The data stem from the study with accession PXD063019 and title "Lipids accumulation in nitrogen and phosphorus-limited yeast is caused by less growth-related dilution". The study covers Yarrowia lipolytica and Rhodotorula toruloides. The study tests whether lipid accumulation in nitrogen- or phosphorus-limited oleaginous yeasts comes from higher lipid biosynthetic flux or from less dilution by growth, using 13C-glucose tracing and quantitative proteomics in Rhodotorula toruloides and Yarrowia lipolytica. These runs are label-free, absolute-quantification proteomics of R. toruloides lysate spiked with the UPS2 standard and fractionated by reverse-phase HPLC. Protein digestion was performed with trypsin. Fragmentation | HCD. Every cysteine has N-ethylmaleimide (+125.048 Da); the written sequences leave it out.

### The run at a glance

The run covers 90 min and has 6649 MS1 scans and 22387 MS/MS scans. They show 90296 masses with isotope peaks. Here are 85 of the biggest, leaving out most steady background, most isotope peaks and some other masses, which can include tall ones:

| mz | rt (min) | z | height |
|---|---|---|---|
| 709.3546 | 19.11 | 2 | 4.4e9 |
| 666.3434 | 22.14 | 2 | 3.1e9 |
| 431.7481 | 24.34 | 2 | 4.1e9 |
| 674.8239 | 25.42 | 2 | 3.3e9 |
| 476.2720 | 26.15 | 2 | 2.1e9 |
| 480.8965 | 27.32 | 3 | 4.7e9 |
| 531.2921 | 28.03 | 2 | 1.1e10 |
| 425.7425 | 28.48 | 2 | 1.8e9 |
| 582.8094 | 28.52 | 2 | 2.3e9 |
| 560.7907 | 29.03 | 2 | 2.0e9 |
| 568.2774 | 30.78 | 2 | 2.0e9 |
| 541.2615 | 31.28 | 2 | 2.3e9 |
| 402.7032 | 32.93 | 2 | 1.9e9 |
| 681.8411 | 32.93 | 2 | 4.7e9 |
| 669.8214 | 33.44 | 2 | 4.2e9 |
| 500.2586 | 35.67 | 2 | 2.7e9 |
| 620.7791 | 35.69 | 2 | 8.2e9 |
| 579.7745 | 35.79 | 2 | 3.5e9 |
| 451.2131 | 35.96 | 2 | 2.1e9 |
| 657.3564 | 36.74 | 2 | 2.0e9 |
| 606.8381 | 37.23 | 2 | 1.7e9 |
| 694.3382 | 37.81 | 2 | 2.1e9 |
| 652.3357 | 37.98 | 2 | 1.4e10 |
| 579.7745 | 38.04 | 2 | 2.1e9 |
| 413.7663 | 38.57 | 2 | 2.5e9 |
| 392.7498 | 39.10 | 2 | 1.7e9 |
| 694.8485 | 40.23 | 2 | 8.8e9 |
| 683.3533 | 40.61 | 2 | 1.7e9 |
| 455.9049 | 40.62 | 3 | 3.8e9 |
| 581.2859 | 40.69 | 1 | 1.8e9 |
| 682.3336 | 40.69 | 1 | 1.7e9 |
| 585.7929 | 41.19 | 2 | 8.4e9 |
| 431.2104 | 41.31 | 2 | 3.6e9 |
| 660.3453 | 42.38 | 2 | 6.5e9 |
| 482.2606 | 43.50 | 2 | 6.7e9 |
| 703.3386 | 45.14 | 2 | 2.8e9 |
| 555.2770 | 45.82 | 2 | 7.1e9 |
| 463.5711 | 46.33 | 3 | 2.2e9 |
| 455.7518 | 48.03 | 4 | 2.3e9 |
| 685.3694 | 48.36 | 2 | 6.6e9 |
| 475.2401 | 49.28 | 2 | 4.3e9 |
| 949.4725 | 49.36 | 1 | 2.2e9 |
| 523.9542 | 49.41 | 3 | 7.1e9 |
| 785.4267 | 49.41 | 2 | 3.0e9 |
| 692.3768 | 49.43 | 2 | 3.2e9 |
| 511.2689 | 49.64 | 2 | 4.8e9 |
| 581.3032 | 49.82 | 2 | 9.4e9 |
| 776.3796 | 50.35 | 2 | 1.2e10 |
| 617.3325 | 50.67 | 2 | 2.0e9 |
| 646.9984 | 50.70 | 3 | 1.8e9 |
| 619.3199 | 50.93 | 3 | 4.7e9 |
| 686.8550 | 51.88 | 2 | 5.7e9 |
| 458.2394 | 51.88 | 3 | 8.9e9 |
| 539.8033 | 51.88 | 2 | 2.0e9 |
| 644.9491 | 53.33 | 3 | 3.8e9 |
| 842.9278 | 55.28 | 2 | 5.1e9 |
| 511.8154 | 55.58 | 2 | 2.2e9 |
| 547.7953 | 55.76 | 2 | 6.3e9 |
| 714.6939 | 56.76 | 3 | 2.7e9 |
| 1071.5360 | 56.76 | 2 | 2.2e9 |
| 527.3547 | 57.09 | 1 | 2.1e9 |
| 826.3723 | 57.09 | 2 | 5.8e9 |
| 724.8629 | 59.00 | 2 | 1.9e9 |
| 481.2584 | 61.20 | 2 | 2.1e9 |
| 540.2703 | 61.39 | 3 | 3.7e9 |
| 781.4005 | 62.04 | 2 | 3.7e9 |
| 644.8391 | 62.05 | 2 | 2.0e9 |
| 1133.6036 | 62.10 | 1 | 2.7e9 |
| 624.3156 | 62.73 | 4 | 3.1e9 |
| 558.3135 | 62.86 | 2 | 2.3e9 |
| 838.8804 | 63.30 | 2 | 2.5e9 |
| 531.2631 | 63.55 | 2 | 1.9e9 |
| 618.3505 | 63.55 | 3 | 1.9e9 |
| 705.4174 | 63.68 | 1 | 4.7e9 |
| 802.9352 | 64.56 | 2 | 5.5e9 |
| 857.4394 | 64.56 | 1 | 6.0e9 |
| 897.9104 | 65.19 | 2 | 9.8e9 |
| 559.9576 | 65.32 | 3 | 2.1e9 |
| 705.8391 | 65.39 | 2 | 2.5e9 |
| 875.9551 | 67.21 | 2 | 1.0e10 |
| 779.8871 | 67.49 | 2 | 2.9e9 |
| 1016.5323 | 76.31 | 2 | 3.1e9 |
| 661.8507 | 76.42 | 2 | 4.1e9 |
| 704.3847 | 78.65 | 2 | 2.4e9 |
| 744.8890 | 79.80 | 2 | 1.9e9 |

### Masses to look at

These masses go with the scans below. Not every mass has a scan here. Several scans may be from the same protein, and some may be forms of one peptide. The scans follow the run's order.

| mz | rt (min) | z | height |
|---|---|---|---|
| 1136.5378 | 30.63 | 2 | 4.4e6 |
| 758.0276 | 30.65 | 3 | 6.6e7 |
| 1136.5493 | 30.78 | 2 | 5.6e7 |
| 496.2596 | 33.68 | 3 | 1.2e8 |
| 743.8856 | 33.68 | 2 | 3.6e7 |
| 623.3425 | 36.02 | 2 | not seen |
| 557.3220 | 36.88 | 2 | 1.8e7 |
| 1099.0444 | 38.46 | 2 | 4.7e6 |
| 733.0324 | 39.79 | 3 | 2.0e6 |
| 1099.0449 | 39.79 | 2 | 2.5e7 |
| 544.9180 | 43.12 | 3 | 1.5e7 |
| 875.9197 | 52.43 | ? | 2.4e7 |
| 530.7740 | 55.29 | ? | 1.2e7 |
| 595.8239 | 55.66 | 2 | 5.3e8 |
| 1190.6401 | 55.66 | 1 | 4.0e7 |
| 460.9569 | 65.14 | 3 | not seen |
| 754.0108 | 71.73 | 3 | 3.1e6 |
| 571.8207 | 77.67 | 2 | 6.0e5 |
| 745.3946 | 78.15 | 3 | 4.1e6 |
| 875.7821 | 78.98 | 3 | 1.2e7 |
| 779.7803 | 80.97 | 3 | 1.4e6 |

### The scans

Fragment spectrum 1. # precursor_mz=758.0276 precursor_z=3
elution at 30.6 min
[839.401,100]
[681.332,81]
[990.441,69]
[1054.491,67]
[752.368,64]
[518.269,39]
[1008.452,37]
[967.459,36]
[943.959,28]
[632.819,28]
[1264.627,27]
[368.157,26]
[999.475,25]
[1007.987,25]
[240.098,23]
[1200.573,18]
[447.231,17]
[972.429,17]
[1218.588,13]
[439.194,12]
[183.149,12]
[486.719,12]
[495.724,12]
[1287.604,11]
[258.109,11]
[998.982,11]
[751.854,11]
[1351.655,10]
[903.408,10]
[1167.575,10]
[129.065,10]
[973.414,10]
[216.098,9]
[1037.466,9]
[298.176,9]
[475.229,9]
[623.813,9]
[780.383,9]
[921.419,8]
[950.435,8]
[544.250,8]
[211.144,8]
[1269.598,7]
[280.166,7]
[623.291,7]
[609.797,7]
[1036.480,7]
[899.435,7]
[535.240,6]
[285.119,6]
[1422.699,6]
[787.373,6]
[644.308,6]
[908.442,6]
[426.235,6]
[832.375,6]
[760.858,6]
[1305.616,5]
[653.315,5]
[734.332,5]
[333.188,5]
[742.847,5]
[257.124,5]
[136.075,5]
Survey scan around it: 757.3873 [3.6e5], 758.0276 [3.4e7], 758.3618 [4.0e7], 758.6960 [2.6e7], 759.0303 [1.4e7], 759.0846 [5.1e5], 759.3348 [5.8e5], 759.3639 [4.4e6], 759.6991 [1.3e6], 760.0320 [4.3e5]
Peaks accounted for: [(136.08, "imm Y"), (183.15, "int PL-CO"), (211.14, "int PL"), (216.10, "int SQ"), (240.10, "b2-H2O"), (257.12, "int QQ"), (258.11, "b2"), (280.17, "int SPL-H2O"), (298.18, "int SPL"), (333.19, "y3"), (368.16, "b3-H2O"), (426.24, "int PLSQ"), (439.19, "b4-H2O"), (447.23, "y4"), (475.23, "y9-H2O²⁺"), (495.72, "b9-H2O²⁺"), (518.27, "y5"), (544.25, "b10-H2O²⁺"), (609.80, "b11²⁺"), (623.81, "y12-H2O²⁺"), (632.82, "y12²⁺"), (644.31, "b12-H2O²⁺"), (653.32, "b12²⁺"), (681.33, "y6"), (751.85, "b14-H2O²⁺"), (752.37, "y7"), (760.86, "b14²⁺"), (780.38, "y15²⁺"), (787.37, "b15-H2O²⁺"), (832.38, "b7-H2O"), (839.40, "y8"), (899.44, "y17-H2O²⁺"), (903.41, "b8-H2O"), (908.44, "y17²⁺"), (921.42, "b8"), (943.96, "y18²⁺"), (950.44, "y9-NH3"), (967.46, "y9"), (990.44, "b9-H2O"), (998.98, "y19-H2O²⁺"), (999.48, "y19-NH3²⁺"), (1007.99, "y19²⁺"), (1008.45, "b9"), (1036.48, "y10-H2O"), (1037.47, "y10-NH3"), (1054.49, "y10"), (1167.58, "y11"), (1200.57, "b11-H2O"), (1218.59, "b11"), (1264.63, "y12"), (1287.60, "b12-H2O"), (1305.62, "b12"), (1351.66, "y13"), (1422.70, "y14")]
ID: EQQAQQHASPLSQSAYANASR
Confidence: very high
Protein: FGENESH: predicted gene_6.413 protein (FGENESH: predicted gene_6.413, A0A0K3CGG2)

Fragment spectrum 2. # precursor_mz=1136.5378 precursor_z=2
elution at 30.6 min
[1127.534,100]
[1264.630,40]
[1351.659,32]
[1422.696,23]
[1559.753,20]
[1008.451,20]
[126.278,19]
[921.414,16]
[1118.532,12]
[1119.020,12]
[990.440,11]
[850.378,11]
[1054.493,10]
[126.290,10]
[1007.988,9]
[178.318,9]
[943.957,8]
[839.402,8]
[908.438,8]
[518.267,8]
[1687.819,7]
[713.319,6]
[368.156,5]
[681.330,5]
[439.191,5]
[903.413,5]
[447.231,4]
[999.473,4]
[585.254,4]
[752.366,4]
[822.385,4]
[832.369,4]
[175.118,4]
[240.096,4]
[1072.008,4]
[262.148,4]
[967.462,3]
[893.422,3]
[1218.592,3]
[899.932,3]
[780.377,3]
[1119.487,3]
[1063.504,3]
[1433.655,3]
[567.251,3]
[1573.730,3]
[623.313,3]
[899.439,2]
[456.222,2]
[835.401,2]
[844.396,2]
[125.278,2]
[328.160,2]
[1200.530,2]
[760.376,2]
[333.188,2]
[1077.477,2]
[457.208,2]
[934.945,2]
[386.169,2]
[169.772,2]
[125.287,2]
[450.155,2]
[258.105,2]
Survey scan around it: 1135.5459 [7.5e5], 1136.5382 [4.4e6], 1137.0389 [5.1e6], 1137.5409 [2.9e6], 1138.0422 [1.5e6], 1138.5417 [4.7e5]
Same neutral mass as scan 1, at another charge and at about the same time. Recurring here: scan 1's y10, y12, y13, y14, y15²⁺, y17²⁺, y18²⁺ and y19²⁺.
Peaks accounted for: [(175.12, "y1"), (240.10, "b2-H2O"), (258.11, "b2"), (262.15, "y2"), (328.16, "int QQA"), (333.19, "y3"), (368.16, "b3-H2O"), (386.17, "b3"), (439.19, "b4-H2O"), (447.23, "y4"), (456.22, "int QQAQ"), (457.21, "b4"), (518.27, "y5"), (567.25, "b5-H2O"), (585.25, "b5"), (681.33, "y6"), (713.32, "b6"), (752.37, "y7"), (780.38, "y15²⁺"), (822.39, "y8-NH3"), (832.37, "b7-H2O"), (835.40, "y16-H2O²⁺"), (839.40, "y8"), (844.40, "y16²⁺"), (850.38, "b7"), (893.42, "a8"), (899.44, "y17-H2O²⁺"), (899.93, "y17-NH3²⁺"), (903.41, "b8-H2O"), (908.44, "y17²⁺"), (921.41, "b8"), (934.95, "y18-H2O²⁺"), (943.96, "y18²⁺"), (967.46, "y9"), (990.44, "b9-H2O"), (999.47, "y19-NH3²⁺"), (1007.99, "y19²⁺"), (1008.45, "b9"), (1054.49, "y10"), (1063.50, "y20-NH3²⁺"), (1072.01, "y20²⁺"), (1127.53, "precursor-H2O²⁺"), (1218.59, "b11"), (1264.63, "y12"), (1351.66, "y13"), (1422.70, "y14"), (1433.66, "b13"), (1559.75, "y15"), (1573.73, "b15-H2O"), (1687.82, "y16")]
ID: EQQAQQHASPLSQSAYANASR
Confidence: very high
Protein: FGENESH: predicted gene_6.413 protein (FGENESH: predicted gene_6.413, A0A0K3CGG2)

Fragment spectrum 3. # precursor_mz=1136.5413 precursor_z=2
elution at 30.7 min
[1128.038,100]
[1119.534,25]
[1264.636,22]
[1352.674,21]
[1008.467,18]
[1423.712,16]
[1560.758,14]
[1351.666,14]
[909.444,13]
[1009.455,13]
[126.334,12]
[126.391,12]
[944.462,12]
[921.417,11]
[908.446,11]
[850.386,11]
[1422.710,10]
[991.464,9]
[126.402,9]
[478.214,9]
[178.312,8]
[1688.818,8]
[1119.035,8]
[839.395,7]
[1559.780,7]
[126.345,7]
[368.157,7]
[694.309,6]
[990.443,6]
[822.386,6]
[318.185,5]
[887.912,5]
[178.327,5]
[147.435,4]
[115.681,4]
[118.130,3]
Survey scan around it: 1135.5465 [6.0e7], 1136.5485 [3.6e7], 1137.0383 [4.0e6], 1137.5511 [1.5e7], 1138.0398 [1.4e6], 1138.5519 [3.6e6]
Same precursor as scan 2 and at about the same time. The peaks in common include that scan's b8, b9, y8, y12, y13, y14, y15 and y17²⁺.
Peaks accounted for: [(368.16, "b3-H2O"), (822.39, "y8-NH3"), (839.40, "y8"), (850.39, "b7"), (908.45, "y17²⁺"), (921.42, "b8"), (990.44, "b9-H2O"), (1008.47, "b9"), (1128.04, "precursor-NH3²⁺"), (1264.64, "y12"), (1351.67, "y13"), (1352.67, "y13+i"), (1422.71, "y14"), (1423.71, "y14+i"), (1559.78, "y15")]
ID: EQQAQQHASPLSQSAYANASR
Confidence: high
Protein: FGENESH: predicted gene_6.413 protein (FGENESH: predicted gene_6.413, A0A0K3CGG2)

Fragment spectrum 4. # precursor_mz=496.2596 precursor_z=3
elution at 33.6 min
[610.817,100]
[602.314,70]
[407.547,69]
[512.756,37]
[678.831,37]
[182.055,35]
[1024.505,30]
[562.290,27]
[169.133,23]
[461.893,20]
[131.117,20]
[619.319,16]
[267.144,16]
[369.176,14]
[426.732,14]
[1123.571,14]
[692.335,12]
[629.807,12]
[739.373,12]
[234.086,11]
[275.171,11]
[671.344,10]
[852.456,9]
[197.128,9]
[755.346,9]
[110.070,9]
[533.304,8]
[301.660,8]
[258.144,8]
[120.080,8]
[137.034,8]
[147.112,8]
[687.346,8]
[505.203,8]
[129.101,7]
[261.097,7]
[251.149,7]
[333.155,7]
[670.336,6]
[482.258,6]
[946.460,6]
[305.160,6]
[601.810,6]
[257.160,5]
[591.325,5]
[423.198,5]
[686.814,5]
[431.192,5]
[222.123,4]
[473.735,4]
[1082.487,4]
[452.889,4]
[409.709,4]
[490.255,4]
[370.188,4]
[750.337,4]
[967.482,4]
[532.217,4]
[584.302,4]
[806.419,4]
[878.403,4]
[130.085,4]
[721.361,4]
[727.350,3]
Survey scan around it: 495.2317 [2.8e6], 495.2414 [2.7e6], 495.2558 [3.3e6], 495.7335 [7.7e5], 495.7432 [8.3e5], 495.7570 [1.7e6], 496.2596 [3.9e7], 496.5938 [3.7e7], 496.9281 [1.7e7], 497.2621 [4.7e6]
Peaks accounted for: [(110.07, "imm H"), (129.10, "y1-H2O"), (130.09, "y1-NH3"), (147.11, "y1"), (169.13, "int PV-CO"), (197.13, "int PV"), (251.15, "int LH"), (257.16, "y2-H2O"), (258.14, "y2-NH3"), (267.14, "b2"), (275.17, "y2"), (301.66, "y5²⁺"), (369.18, "int PVGD"), (370.19, "y6²⁺"), (407.55, "y11³⁺"), (423.20, "int GDLH"), (426.73, "y7²⁺"), (482.26, "int PVGDL"), (490.26, "precursor-H2O³⁺"), (512.76, "y9²⁺"), (562.29, "y10²⁺"), (584.30, "y5-H2O"), (601.81, "y11-H2O²⁺"), (602.31, "y5"), (610.82, "y11²⁺"), (619.32, "int PVGDLH"), (678.83, "y12-NH3²⁺"), (687.35, "y12²⁺"), (721.36, "y6-H2O"), (739.37, "y6"), (852.46, "y7"), (967.48, "y8"), (1024.51, "y9"), (1123.57, "y10")]
ID: IH[Oxidation]PVGDLHPTEQK
Confidence: high
Protein: malate dehydrogenase (FGENESH: predicted gene_15.109, A0A0K3CQJ5)

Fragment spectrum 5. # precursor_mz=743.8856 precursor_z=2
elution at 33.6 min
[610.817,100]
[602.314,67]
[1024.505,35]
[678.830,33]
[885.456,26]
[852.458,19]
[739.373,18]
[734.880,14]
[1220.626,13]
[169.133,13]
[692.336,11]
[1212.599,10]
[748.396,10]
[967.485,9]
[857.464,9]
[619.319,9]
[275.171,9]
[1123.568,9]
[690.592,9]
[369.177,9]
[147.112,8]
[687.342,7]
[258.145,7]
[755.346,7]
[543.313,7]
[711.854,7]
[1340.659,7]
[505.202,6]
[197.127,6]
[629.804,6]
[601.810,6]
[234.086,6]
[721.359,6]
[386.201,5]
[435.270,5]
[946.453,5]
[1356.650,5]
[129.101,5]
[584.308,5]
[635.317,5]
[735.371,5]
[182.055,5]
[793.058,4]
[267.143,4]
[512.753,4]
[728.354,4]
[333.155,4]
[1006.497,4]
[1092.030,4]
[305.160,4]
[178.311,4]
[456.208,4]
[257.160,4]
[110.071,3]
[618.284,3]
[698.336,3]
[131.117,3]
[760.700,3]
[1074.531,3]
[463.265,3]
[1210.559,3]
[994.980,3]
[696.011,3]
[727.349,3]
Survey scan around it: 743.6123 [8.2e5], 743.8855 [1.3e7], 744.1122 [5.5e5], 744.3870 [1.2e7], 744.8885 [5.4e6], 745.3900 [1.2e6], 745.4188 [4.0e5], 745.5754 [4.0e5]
Same neutral mass as scan 4, in a different charge state and at about the same time. Shared peaks include that scan's y6, y7, y8, y9, y9²⁺, y10, y11²⁺ and y12²⁺.
Peaks accounted for: [(110.07, "imm H"), (129.10, "y1-H2O"), (147.11, "y1"), (169.13, "int PV-CO"), (197.13, "int PV"), (257.16, "y2-H2O"), (258.15, "y2-NH3"), (267.14, "b2"), (275.17, "y2"), (369.18, "int PVGD"), (386.20, "y3-H2O"), (435.27, "a4"), (456.21, "int PTEQ"), (463.27, "b4"), (512.75, "y9²⁺"), (584.31, "y5-H2O"), (601.81, "y11-H2O²⁺"), (602.31, "y5"), (610.82, "y11²⁺"), (619.32, "int PVGDLH"), (635.32, "b6"), (678.83, "y12-NH3²⁺"), (687.34, "y12²⁺"), (721.36, "y6-H2O"), (734.88, "precursor-H2O²⁺"), (735.37, "precursor-NH3²⁺"), (739.37, "y6"), (748.40, "b7"), (852.46, "y7"), (857.46, "a8"), (885.46, "b8"), (967.49, "y8"), (1006.50, "y9-H2O"), (1024.51, "y9"), (1123.57, "y10"), (1212.60, "b11"), (1220.63, "y11"), (1340.66, "b12"), (1356.65, "y12-NH3")]
ID: IH[Oxidation]PVGDLHPTEQK
Confidence: moderate
Protein: malate dehydrogenase (FGENESH: predicted gene_15.109, A0A0K3CQJ5), if the peptide is right

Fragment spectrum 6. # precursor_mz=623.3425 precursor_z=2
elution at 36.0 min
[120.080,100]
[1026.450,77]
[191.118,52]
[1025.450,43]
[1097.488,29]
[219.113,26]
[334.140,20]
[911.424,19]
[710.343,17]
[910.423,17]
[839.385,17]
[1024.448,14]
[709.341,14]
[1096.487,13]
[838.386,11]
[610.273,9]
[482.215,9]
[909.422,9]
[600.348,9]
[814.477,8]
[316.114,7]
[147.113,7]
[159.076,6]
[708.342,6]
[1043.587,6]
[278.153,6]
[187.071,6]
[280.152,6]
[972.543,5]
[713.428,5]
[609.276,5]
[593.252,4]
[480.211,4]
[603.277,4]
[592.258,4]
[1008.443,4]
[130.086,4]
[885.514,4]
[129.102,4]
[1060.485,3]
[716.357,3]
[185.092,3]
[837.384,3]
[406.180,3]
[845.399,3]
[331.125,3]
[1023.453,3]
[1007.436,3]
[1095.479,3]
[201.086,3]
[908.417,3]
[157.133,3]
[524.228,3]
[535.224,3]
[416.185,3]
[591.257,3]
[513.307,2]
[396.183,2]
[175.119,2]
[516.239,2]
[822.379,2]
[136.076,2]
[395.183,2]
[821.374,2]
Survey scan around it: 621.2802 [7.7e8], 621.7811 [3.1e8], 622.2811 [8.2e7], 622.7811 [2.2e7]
Peaks accounted for: [(175.12, "y1"), (185.09, "b2-H2O"), (513.31, "y5"), (600.35, "y6"), (713.43, "y7"), (814.48, "y8"), (885.51, "y9"), (972.54, "y10"), (1043.59, "y11")]
ID: TTASATISAAPVR
Confidence: high
Protein: Uncharacterized protein (FGENESH: predicted gene_14.75, A0A0K3CLY1)

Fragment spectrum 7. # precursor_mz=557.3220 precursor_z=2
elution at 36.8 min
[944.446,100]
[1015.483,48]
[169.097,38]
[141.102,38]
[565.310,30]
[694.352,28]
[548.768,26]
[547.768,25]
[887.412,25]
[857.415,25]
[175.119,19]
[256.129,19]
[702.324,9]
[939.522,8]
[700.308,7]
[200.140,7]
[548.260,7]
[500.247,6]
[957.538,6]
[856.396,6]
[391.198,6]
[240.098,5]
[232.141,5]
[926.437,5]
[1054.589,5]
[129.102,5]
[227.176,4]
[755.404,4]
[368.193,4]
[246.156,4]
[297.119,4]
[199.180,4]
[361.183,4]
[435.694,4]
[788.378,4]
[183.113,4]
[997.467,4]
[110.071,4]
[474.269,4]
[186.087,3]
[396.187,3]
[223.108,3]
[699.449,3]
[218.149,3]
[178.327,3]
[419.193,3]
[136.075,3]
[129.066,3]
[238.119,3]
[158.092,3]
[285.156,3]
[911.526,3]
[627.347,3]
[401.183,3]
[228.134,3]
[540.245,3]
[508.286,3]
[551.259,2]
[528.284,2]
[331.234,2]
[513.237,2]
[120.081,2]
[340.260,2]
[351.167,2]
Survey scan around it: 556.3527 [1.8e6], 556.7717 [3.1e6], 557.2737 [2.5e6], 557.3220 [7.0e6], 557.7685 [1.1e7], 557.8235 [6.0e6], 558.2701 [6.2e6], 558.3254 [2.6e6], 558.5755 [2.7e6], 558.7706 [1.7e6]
Peaks accounted for: [(158.09, "y1-NH3"), (175.12, "y1"), (246.16, "y2"), (256.13, "b4-NH3²⁺"), (528.28, "b4"), (627.35, "b5"), (699.45, "y6"), (755.40, "b6"), (911.53, "a8"), (939.52, "b8"), (957.54, "y8")]
ID: REELVQLAR
Confidence: high
Protein: Proteophosphoglycan ppg4 (FGENESH: predicted gene_13.59, A0A0K3CN19)
Apparently also in the isolation window: QVGQCLEGR (2+, m/z 557.77): b2 228.13, y2 232.14, b3 285.16, y3 361.18, y4 474.27, y5 702.32

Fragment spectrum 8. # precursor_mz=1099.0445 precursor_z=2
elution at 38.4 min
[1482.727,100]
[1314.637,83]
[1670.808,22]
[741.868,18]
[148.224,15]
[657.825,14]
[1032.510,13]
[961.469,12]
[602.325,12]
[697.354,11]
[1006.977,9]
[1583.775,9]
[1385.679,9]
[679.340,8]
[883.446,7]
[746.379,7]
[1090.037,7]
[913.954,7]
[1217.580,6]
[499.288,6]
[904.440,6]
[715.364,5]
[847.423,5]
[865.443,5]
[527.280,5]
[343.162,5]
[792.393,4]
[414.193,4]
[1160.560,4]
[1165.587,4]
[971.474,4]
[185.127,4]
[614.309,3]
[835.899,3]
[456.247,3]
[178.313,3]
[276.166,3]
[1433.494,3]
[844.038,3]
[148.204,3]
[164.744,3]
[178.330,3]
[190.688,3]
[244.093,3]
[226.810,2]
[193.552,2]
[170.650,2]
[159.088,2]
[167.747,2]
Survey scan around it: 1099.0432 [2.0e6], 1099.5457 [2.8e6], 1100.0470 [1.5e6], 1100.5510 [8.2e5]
Peaks accounted for: [(185.13, "b2"), (244.09, "int ADG"), (276.17, "y2"), (343.16, "int ADGV"), (499.29, "a6"), (527.28, "b6"), (602.33, "y5"), (614.31, "b7"), (657.83, "y15²⁺"), (697.35, "b8-H2O"), (715.36, "b8"), (741.87, "y17²⁺"), (746.38, "y7"), (792.39, "y18²⁺"), (835.90, "y19²⁺"), (847.42, "y8"), (865.44, "b10-H2O"), (883.45, "b10"), (904.44, "y9"), (913.95, "y21²⁺"), (961.47, "y10"), (971.47, "y22²⁺"), (1006.98, "y23²⁺"), (1032.51, "y11"), (1090.04, "precursor-H2O²⁺"), (1160.56, "y13"), (1165.59, "b14"), (1217.58, "y14"), (1314.64, "y15"), (1385.68, "y16"), (1482.73, "y17"), (1583.78, "y18"), (1670.81, "y19")]
ID: LAADGVSTPAPGGAAGGTGSPTQTR
Confidence: very high
Protein: FGENESH: predicted gene_6.413 protein (FGENESH: predicted gene_6.413, A0A0K3CGG2)

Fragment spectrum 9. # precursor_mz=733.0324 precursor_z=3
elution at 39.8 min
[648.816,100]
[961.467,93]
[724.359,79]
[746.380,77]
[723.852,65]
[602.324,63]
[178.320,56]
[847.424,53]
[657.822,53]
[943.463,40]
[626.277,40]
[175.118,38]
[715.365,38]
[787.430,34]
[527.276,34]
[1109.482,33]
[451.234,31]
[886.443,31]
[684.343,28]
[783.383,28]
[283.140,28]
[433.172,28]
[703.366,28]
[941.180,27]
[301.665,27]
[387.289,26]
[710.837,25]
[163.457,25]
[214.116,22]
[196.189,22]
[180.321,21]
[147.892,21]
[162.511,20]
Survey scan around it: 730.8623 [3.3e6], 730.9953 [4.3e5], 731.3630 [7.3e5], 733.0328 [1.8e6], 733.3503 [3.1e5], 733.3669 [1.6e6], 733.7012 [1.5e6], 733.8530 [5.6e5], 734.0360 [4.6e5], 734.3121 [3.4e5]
Same neutral mass as scan 8, in a different charge state. Shared peaks include that scan's b6, b8, y5, y7, y8, y10 and y15²⁺.
Peaks accounted for: [(175.12, "y1"), (283.14, "int APGG"), (301.67, "y5²⁺"), (527.28, "b6"), (602.32, "y5"), (648.82, "y15-H2O²⁺"), (657.82, "y15²⁺"), (715.37, "b8"), (746.38, "y7"), (783.38, "y18-H2O²⁺"), (847.42, "y8"), (886.44, "y9-H2O"), (943.46, "y10-H2O"), (961.47, "y10")]
ID: LAADGVSTPAPGGAAGGTGSPTQTR
Confidence: high
Protein: FGENESH: predicted gene_6.413 protein (FGENESH: predicted gene_6.413, A0A0K3CGG2)

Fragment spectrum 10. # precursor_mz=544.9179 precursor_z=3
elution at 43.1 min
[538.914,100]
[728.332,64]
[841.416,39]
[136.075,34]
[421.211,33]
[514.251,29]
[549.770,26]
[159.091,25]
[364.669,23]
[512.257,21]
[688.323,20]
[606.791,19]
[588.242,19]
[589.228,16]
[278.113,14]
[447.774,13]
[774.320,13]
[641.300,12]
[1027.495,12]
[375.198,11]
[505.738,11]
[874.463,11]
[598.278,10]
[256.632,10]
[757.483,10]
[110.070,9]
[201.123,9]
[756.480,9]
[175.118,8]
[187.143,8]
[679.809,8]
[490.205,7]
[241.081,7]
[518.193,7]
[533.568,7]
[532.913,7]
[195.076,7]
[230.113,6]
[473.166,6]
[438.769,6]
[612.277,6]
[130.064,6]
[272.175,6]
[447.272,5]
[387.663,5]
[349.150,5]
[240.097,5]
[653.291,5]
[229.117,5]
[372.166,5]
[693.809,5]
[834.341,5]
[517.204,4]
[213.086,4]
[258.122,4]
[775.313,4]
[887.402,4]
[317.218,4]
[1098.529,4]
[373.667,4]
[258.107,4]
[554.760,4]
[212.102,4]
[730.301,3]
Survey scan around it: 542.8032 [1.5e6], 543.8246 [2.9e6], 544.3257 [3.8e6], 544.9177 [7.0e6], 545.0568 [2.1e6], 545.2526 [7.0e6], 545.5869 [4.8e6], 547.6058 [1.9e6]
Peaks accounted for: [(110.07, "imm H"), (136.08, "imm Y"), (159.09, "imm W"), (175.12, "y1"), (201.12, "int LS"), (230.11, "a2"), (240.10, "b2-H2O"), (241.08, "b2-NH3"), (256.63, "y4²⁺"), (258.11, "b2"), (258.12, "int AW"), (278.11, "int YN"), (349.15, "int YNA"), (364.67, "y6²⁺"), (372.17, "int NAW"), (375.20, "y3"), (421.21, "y7²⁺"), (505.74, "y8-NH3²⁺"), (512.26, "y4"), (514.25, "y8²⁺"), (517.20, "b4-H2O"), (518.19, "b4-NH3"), (538.91, "precursor-H2O³⁺"), (549.77, "y9²⁺"), (588.24, "b5-H2O"), (589.23, "b5-NH3"), (598.28, "y10-NH3²⁺"), (606.79, "y10²⁺"), (641.30, "y5"), (679.81, "y11-NH3²⁺"), (688.32, "y11²⁺"), (728.33, "y6"), (774.32, "b6-H2O"), (841.42, "y7"), (887.40, "b7-H2O"), (1027.50, "y8"), (1098.53, "y9")]
ID: QEYNAWLSEHAER
Confidence: very high
Protein: Alpha/Beta hydrolase fold (FGENESH: predicted gene_15.133, A0A0K3CUN3)

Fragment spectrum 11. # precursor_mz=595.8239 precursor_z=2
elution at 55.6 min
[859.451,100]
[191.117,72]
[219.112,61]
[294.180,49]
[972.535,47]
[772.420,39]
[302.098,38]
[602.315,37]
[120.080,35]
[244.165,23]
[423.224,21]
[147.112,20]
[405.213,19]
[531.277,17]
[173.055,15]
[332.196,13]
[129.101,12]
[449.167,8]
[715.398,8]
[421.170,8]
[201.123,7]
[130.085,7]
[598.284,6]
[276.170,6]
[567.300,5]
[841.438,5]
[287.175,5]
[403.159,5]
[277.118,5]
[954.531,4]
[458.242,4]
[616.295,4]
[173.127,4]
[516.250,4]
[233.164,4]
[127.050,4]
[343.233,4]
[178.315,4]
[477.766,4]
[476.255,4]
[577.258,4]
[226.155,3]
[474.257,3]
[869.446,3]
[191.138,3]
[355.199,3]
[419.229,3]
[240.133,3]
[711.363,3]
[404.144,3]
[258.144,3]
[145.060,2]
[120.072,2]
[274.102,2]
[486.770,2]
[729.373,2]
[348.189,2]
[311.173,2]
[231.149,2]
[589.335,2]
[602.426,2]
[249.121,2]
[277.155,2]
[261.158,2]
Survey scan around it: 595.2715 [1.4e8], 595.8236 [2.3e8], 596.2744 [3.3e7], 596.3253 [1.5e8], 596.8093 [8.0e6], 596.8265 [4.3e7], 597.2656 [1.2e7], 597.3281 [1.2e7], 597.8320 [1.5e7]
Peaks accounted for: [(120.08, "imm F"), (127.05, "int SG-H2O"), (129.10, "y1-H2O"), (130.09, "y1-NH3"), (145.06, "int SG"), (147.11, "y1"), (173.13, "int LS-CO"), (191.12, "a2"), (201.12, "int LS"), (219.11, "b2"), (226.16, "y2-H2O"), (233.16, "int FL-CO"), (240.13, "int LSG-H2O"), (244.17, "y2"), (258.14, "int LSG"), (261.16, "int FL"), (332.20, "b3"), (348.19, "int FLS"), (355.20, "y3-H2O"), (405.21, "int FLSG"), (419.23, "b4"), (458.24, "b5-H2O"), (474.26, "y4"), (476.26, "b5"), (477.77, "y10-H2O²⁺"), (486.77, "y10²⁺"), (531.28, "y5"), (589.34, "b6"), (602.32, "y6"), (715.40, "y7"), (772.42, "y8"), (841.44, "y9-H2O"), (859.45, "y9"), (954.53, "y10-H2O"), (972.54, "y10")]
ID: AFLSGIAGTEPK
Confidence: very high
Protein: malate dehydrogenase (FGENESH: predicted gene_15.109, A0A0K3CQJ5)

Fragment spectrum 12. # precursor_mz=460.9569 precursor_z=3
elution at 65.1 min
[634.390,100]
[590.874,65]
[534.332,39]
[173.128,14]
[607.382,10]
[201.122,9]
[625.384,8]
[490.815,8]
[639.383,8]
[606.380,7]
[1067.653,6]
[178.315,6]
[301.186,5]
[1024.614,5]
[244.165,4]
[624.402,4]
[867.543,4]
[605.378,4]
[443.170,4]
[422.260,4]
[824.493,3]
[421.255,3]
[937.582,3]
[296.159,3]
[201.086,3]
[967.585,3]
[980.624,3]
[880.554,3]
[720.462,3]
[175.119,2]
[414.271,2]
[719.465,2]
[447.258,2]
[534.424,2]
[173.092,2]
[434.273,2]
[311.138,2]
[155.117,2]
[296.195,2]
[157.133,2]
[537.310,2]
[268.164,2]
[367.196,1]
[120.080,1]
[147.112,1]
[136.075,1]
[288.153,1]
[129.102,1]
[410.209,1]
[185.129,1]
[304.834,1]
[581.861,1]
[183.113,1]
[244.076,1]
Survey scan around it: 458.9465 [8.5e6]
Peaks accounted for: [(129.10, "y1-H2O"), (147.11, "y1"), (173.13, "a2"), (183.11, "b2-H2O"), (201.12, "b2"), (244.17, "y2"), (268.16, "int LGP"), (288.15, "int SLS"), (296.20, "b3-H2O"), (301.19, "y3"), (414.27, "y4"), (434.27, "y8²⁺"), (490.82, "y9²⁺"), (534.33, "y10²⁺"), (581.86, "y11-H2O²⁺"), (590.87, "y11²⁺"), (607.38, "y6-NH3"), (624.40, "y6"), (625.38, "y12-H2O²⁺"), (634.39, "y12²⁺"), (867.54, "y8"), (967.59, "b9"), (980.62, "y9"), (1067.65, "y10")]
ID: LSLSLSRPLLGPK
Confidence: very high
Protein: Rho GTPase activation protein (AAT19DRAFT_12583, A0A2T0AGP9)

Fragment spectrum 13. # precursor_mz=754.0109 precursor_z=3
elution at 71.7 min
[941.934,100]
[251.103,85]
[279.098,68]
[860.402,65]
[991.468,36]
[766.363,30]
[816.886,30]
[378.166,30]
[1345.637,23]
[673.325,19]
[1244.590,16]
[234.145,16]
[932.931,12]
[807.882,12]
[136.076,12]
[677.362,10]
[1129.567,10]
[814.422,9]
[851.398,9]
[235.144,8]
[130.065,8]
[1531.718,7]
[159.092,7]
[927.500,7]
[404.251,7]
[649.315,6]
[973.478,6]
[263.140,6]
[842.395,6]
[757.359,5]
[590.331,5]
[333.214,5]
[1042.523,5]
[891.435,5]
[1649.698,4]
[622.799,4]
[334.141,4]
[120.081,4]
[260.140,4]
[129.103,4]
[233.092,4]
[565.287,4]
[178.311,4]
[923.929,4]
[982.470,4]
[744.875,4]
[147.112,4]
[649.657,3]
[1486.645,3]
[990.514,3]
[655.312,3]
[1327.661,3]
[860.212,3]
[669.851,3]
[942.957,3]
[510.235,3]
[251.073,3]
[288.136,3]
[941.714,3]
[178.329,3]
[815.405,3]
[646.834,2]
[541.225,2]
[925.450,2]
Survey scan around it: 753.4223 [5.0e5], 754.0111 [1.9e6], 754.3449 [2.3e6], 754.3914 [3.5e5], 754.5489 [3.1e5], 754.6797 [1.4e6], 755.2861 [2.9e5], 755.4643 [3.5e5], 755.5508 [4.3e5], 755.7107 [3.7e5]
Peaks accounted for: [(129.10, "y1-H2O"), (136.08, "imm Y"), (147.11, "y1"), (159.09, "imm W"), (234.15, "y2"), (235.14, "int YV-CO"), (251.10, "a2"), (260.14, "int TW-CO"), (263.14, "int YV"), (279.10, "b2"), (288.14, "int TW"), (333.21, "y3"), (378.17, "b3"), (404.25, "y4"), (541.23, "b4"), (565.29, "y10²⁺"), (590.33, "y5"), (622.80, "y11²⁺"), (673.33, "y12²⁺"), (677.36, "y6"), (757.36, "y13-H2O²⁺"), (766.36, "y13²⁺"), (807.88, "y14-H2O²⁺"), (814.42, "y7"), (816.89, "y14²⁺"), (851.40, "y15-H2O²⁺"), (860.40, "y15²⁺"), (927.50, "y8"), (932.93, "y16-H2O²⁺"), (941.93, "y16²⁺"), (982.47, "y17-H2O²⁺"), (991.47, "y17²⁺"), (1042.52, "y9"), (1129.57, "y10"), (1244.59, "y11"), (1345.64, "y12"), (1531.72, "y13")]
ID: DYVYSTWTDSDLHSWAVSK
Confidence: very high
Protein: Proteophosphoglycan ppg4 (FGENESH: predicted gene_13.59, A0A0K3CN19)

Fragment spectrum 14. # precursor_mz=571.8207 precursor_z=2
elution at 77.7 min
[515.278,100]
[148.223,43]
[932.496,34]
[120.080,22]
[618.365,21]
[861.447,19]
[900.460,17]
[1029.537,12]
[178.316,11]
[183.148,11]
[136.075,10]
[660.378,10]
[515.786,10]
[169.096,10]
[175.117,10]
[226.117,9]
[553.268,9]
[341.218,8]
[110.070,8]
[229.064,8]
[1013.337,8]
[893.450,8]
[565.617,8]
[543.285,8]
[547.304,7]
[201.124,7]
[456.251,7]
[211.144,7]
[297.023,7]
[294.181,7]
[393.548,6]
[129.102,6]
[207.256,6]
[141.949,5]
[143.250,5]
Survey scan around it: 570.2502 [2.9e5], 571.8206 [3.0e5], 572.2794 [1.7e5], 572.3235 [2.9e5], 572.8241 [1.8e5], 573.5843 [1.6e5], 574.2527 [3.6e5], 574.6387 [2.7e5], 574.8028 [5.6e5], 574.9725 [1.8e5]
Peaks accounted for: [(120.08, "imm F"), (129.10, "y1-H2O"), (169.10, "int PA"), (183.15, "a2"), (211.14, "b2"), (226.12, "int PAG"), (294.18, "y2"), (515.28, "y9²⁺"), (618.37, "y5"), (861.45, "y7"), (932.50, "y8"), (1029.54, "y9")]
ID: IPAGWPNLFK
Confidence: very high
Protein: BY PROTMAP: gi|647402285|emb|CDR48567.1| RHTO0S18e02960g1_1 [Rhodosporidium toruloides] (FGENESH: predicted gene_4.17, A0A0K3CCW3)

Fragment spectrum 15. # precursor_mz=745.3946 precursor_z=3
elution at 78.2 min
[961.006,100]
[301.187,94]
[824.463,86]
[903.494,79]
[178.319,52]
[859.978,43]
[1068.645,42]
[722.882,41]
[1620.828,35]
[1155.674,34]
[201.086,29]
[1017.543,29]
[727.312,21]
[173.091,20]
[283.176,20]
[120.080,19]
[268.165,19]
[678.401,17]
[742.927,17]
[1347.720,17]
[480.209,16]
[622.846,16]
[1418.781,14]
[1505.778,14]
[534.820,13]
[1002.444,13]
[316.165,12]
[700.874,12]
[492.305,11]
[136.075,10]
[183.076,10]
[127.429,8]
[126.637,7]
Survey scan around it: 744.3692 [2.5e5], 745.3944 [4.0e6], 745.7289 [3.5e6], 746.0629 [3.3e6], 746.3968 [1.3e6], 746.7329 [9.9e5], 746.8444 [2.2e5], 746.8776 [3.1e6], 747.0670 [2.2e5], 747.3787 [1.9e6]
Peaks accounted for: [(136.08, "imm Y"), (173.09, "a2"), (183.08, "b2-H2O"), (201.09, "b2"), (283.18, "y3-H2O"), (301.19, "y3"), (678.40, "y12²⁺"), (742.93, "y13²⁺"), (824.46, "y14²⁺"), (859.98, "y15²⁺"), (903.49, "y16²⁺"), (961.01, "y17²⁺"), (1017.54, "y18²⁺")]
ID: EAIDSAYEYLVRPVEVVPGK
Confidence: high
Protein: alpha-1,2-Mannosidase (AAT19DRAFT_16499, A0A2T0A3K6)

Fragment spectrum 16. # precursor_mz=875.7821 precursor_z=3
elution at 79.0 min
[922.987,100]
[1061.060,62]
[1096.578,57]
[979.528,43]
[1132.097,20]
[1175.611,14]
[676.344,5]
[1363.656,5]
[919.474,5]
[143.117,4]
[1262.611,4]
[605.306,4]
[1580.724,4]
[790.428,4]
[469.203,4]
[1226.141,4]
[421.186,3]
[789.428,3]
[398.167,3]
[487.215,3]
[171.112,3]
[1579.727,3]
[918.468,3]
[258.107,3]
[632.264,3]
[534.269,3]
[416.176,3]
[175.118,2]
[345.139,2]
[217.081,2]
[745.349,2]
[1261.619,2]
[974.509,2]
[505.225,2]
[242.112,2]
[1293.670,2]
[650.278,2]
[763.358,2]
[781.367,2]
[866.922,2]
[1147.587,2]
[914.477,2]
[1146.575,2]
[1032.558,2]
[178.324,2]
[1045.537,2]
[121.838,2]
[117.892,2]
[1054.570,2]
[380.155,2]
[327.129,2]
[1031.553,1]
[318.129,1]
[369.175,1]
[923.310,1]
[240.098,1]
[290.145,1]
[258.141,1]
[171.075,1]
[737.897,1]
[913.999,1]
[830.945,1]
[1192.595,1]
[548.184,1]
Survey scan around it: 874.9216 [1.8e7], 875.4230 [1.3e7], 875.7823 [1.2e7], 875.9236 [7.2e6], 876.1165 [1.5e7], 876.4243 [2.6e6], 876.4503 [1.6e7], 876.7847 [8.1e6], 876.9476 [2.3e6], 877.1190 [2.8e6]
Peaks accounted for: [(175.12, "y1"), (258.11, "b3-H2O"), (345.14, "b4-H2O"), (416.18, "b5-H2O"), (487.22, "b6-H2O"), (505.23, "b6"), (650.28, "b7-H2O"), (737.90, "y11²⁺"), (763.36, "b8-H2O"), (781.37, "b8"), (830.95, "y13²⁺"), (914.48, "y15-NH3²⁺"), (922.99, "y15²⁺"), (979.53, "y16²⁺"), (1054.57, "y8"), (1061.06, "y17²⁺"), (1096.58, "y18²⁺"), (1132.10, "y19²⁺"), (1226.14, "y21²⁺")]
ID: SSTSAAYLPSSVYTRPNLCILTR
Confidence: very high
Protein: BY PROTMAP: gi|647402285|emb|CDR48567.1| RHTO0S18e02960g1_1 [Rhodosporidium toruloides] (FGENESH: predicted gene_4.17, A0A0K3CCW3)
Apparently also in the isolation window: AVSETDDLELAALMDR (2+, m/z 874.92): b2 171.11, y2 290.15, y3 421.19, y4 534.27, y5 605.31, y6 676.34, y7 789.43, y8 918.47, y9 1031.55, y10 1146.58

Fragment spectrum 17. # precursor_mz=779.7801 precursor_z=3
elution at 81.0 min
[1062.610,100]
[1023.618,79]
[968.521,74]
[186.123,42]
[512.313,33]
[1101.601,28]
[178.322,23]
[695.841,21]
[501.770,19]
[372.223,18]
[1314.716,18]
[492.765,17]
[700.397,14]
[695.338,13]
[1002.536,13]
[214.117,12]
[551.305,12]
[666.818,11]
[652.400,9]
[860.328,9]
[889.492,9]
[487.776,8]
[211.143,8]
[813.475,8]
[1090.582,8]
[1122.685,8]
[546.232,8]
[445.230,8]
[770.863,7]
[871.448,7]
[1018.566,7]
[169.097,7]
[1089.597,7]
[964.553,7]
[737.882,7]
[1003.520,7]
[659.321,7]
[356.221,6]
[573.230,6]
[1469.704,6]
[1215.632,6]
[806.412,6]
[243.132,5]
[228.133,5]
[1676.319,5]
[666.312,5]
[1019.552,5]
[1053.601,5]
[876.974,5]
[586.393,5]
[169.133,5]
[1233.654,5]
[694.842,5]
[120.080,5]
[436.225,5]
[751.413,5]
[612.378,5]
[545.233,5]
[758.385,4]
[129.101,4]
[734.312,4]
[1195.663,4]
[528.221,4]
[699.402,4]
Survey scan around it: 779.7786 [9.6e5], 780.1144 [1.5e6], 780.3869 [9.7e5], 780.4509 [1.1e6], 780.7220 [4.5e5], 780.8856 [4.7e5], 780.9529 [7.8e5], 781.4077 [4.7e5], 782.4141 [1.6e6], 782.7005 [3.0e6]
Peaks accounted for: [(129.10, "y1-H2O"), (169.10, "int PA"), (186.12, "a2"), (211.14, "int PL"), (214.12, "b2"), (372.22, "y4"), (512.31, "y10²⁺"), (652.40, "int PLLSQL"), (700.40, "y7"), (813.48, "y8"), (964.55, "y20²⁺"), (1023.62, "y10"), (1053.60, "y22-H2O²⁺"), (1062.61, "y22²⁺"), (1122.69, "y11"), (1215.63, "b13"), (1314.72, "b14")]
ID: NVPVVGGHSGPTIVPLLSQLPAGK
Confidence: high
Protein: malate dehydrogenase (FGENESH: predicted gene_15.109, A0A0K3CQJ5)

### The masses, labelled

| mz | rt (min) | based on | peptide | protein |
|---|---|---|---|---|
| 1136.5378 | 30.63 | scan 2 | EQQAQQHASPLSQSAYANASR | FGENESH: predicted gene_6.413 protein (A0A0K3CGG2) |
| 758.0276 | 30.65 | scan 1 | EQQAQQHASPLSQSAYANASR | FGENESH: predicted gene_6.413 protein (A0A0K3CGG2) |
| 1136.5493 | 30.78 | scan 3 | EQQAQQHASPLSQSAYANASR | FGENESH: predicted gene_6.413 protein (A0A0K3CGG2) |
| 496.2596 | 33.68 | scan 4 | IH[Oxidation]PVGDLHPTEQK | malate dehydrogenase (A0A0K3CQJ5) |
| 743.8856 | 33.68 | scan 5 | IH[Oxidation]PVGDLHPTEQK (uncertain) | malate dehydrogenase (A0A0K3CQJ5), if the peptide is right |
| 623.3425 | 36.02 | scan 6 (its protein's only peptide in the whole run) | TTASATISAAPVR | Uncharacterized protein (A0A0K3CLY1) (rests on one peptide) |
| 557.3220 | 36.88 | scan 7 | REELVQLAR | Proteophosphoglycan ppg4 (A0A0K3CN19) |
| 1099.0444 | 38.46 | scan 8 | LAADGVSTPAPGGAAGGTGSPTQTR | FGENESH: predicted gene_6.413 protein (A0A0K3CGG2) |
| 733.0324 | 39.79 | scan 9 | LAADGVSTPAPGGAAGGTGSPTQTR | FGENESH: predicted gene_6.413 protein (A0A0K3CGG2) |
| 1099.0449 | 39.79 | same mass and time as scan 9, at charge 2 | LAADGVSTPAPGGAAGGTGSPTQTR | FGENESH: predicted gene_6.413 protein (A0A0K3CGG2) |
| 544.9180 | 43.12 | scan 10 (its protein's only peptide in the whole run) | QEYNAWLSEHAER | Alpha/Beta hydrolase fold (A0A0K3CUN3) (rests on one peptide) |
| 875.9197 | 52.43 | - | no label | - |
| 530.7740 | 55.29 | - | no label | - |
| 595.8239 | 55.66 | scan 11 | AFLSGIAGTEPK | malate dehydrogenase (A0A0K3CQJ5) |
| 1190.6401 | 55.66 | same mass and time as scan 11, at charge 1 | AFLSGIAGTEPK | malate dehydrogenase (A0A0K3CQJ5) |
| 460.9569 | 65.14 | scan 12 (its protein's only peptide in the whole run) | LSLSLSRPLLGPK | Rho GTPase activation protein (A0A2T0AGP9) (rests on one peptide) |
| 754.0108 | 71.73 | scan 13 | DYVYSTWTDSDLHSWAVSK | Proteophosphoglycan ppg4 (A0A0K3CN19) |
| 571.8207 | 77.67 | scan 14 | IPAGWPNLFK | BY PROTMAP: gi|647402285|emb|CDR48567.1| RHTO0S18e02960g1_1 [Rhodosporidium toruloides] (A0A0K3CCW3) |
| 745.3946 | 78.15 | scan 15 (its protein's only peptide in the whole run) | EAIDSAYEYLVRPVEVVPGK | alpha-1,2-Mannosidase (A0A2T0A3K6) (rests on one peptide) |
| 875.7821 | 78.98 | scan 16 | SSTSAAYLPSSVYTRPNLCILTR | BY PROTMAP: gi|647402285|emb|CDR48567.1| RHTO0S18e02960g1_1 [Rhodosporidium toruloides] (A0A0K3CCW3) |
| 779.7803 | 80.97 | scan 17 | NVPVVGGHSGPTIVPLLSQLPAGK | malate dehydrogenase (A0A0K3CQJ5) |

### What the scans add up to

- Scans 1, 2, 3, 8 and 9: 2 peptides of FGENESH: predicted gene_6.413 protein (FGENESH: predicted gene_6.413, A0A0K3CGG2). These scans cover residues 267-287 and 491-515 of its 1161 residues.
- Scans 4, 11 and 17: 3 peptides of malate dehydrogenase (FGENESH: predicted gene_15.109, A0A0K3CQJ5). These scans cover residues 2264-2275, 2278-2301 and 2394-2406 of its 2428 residues. Scan 5 may belong here too.
- Scans 7 and 13: 2 peptides of Proteophosphoglycan ppg4 (FGENESH: predicted gene_13.59, A0A0K3CN19). These scans cover residues 111-119 and 178-196 of its 936 residues.
- Scans 14 and 16: 2 peptides of BY PROTMAP: gi|647402285|emb|CDR48567.1| RHTO0S18e02960g1_1 [Rhodosporidium toruloides] (FGENESH: predicted gene_4.17, A0A0K3CCW3). These scans cover residues 100-109 and 256-278 of its 630 residues.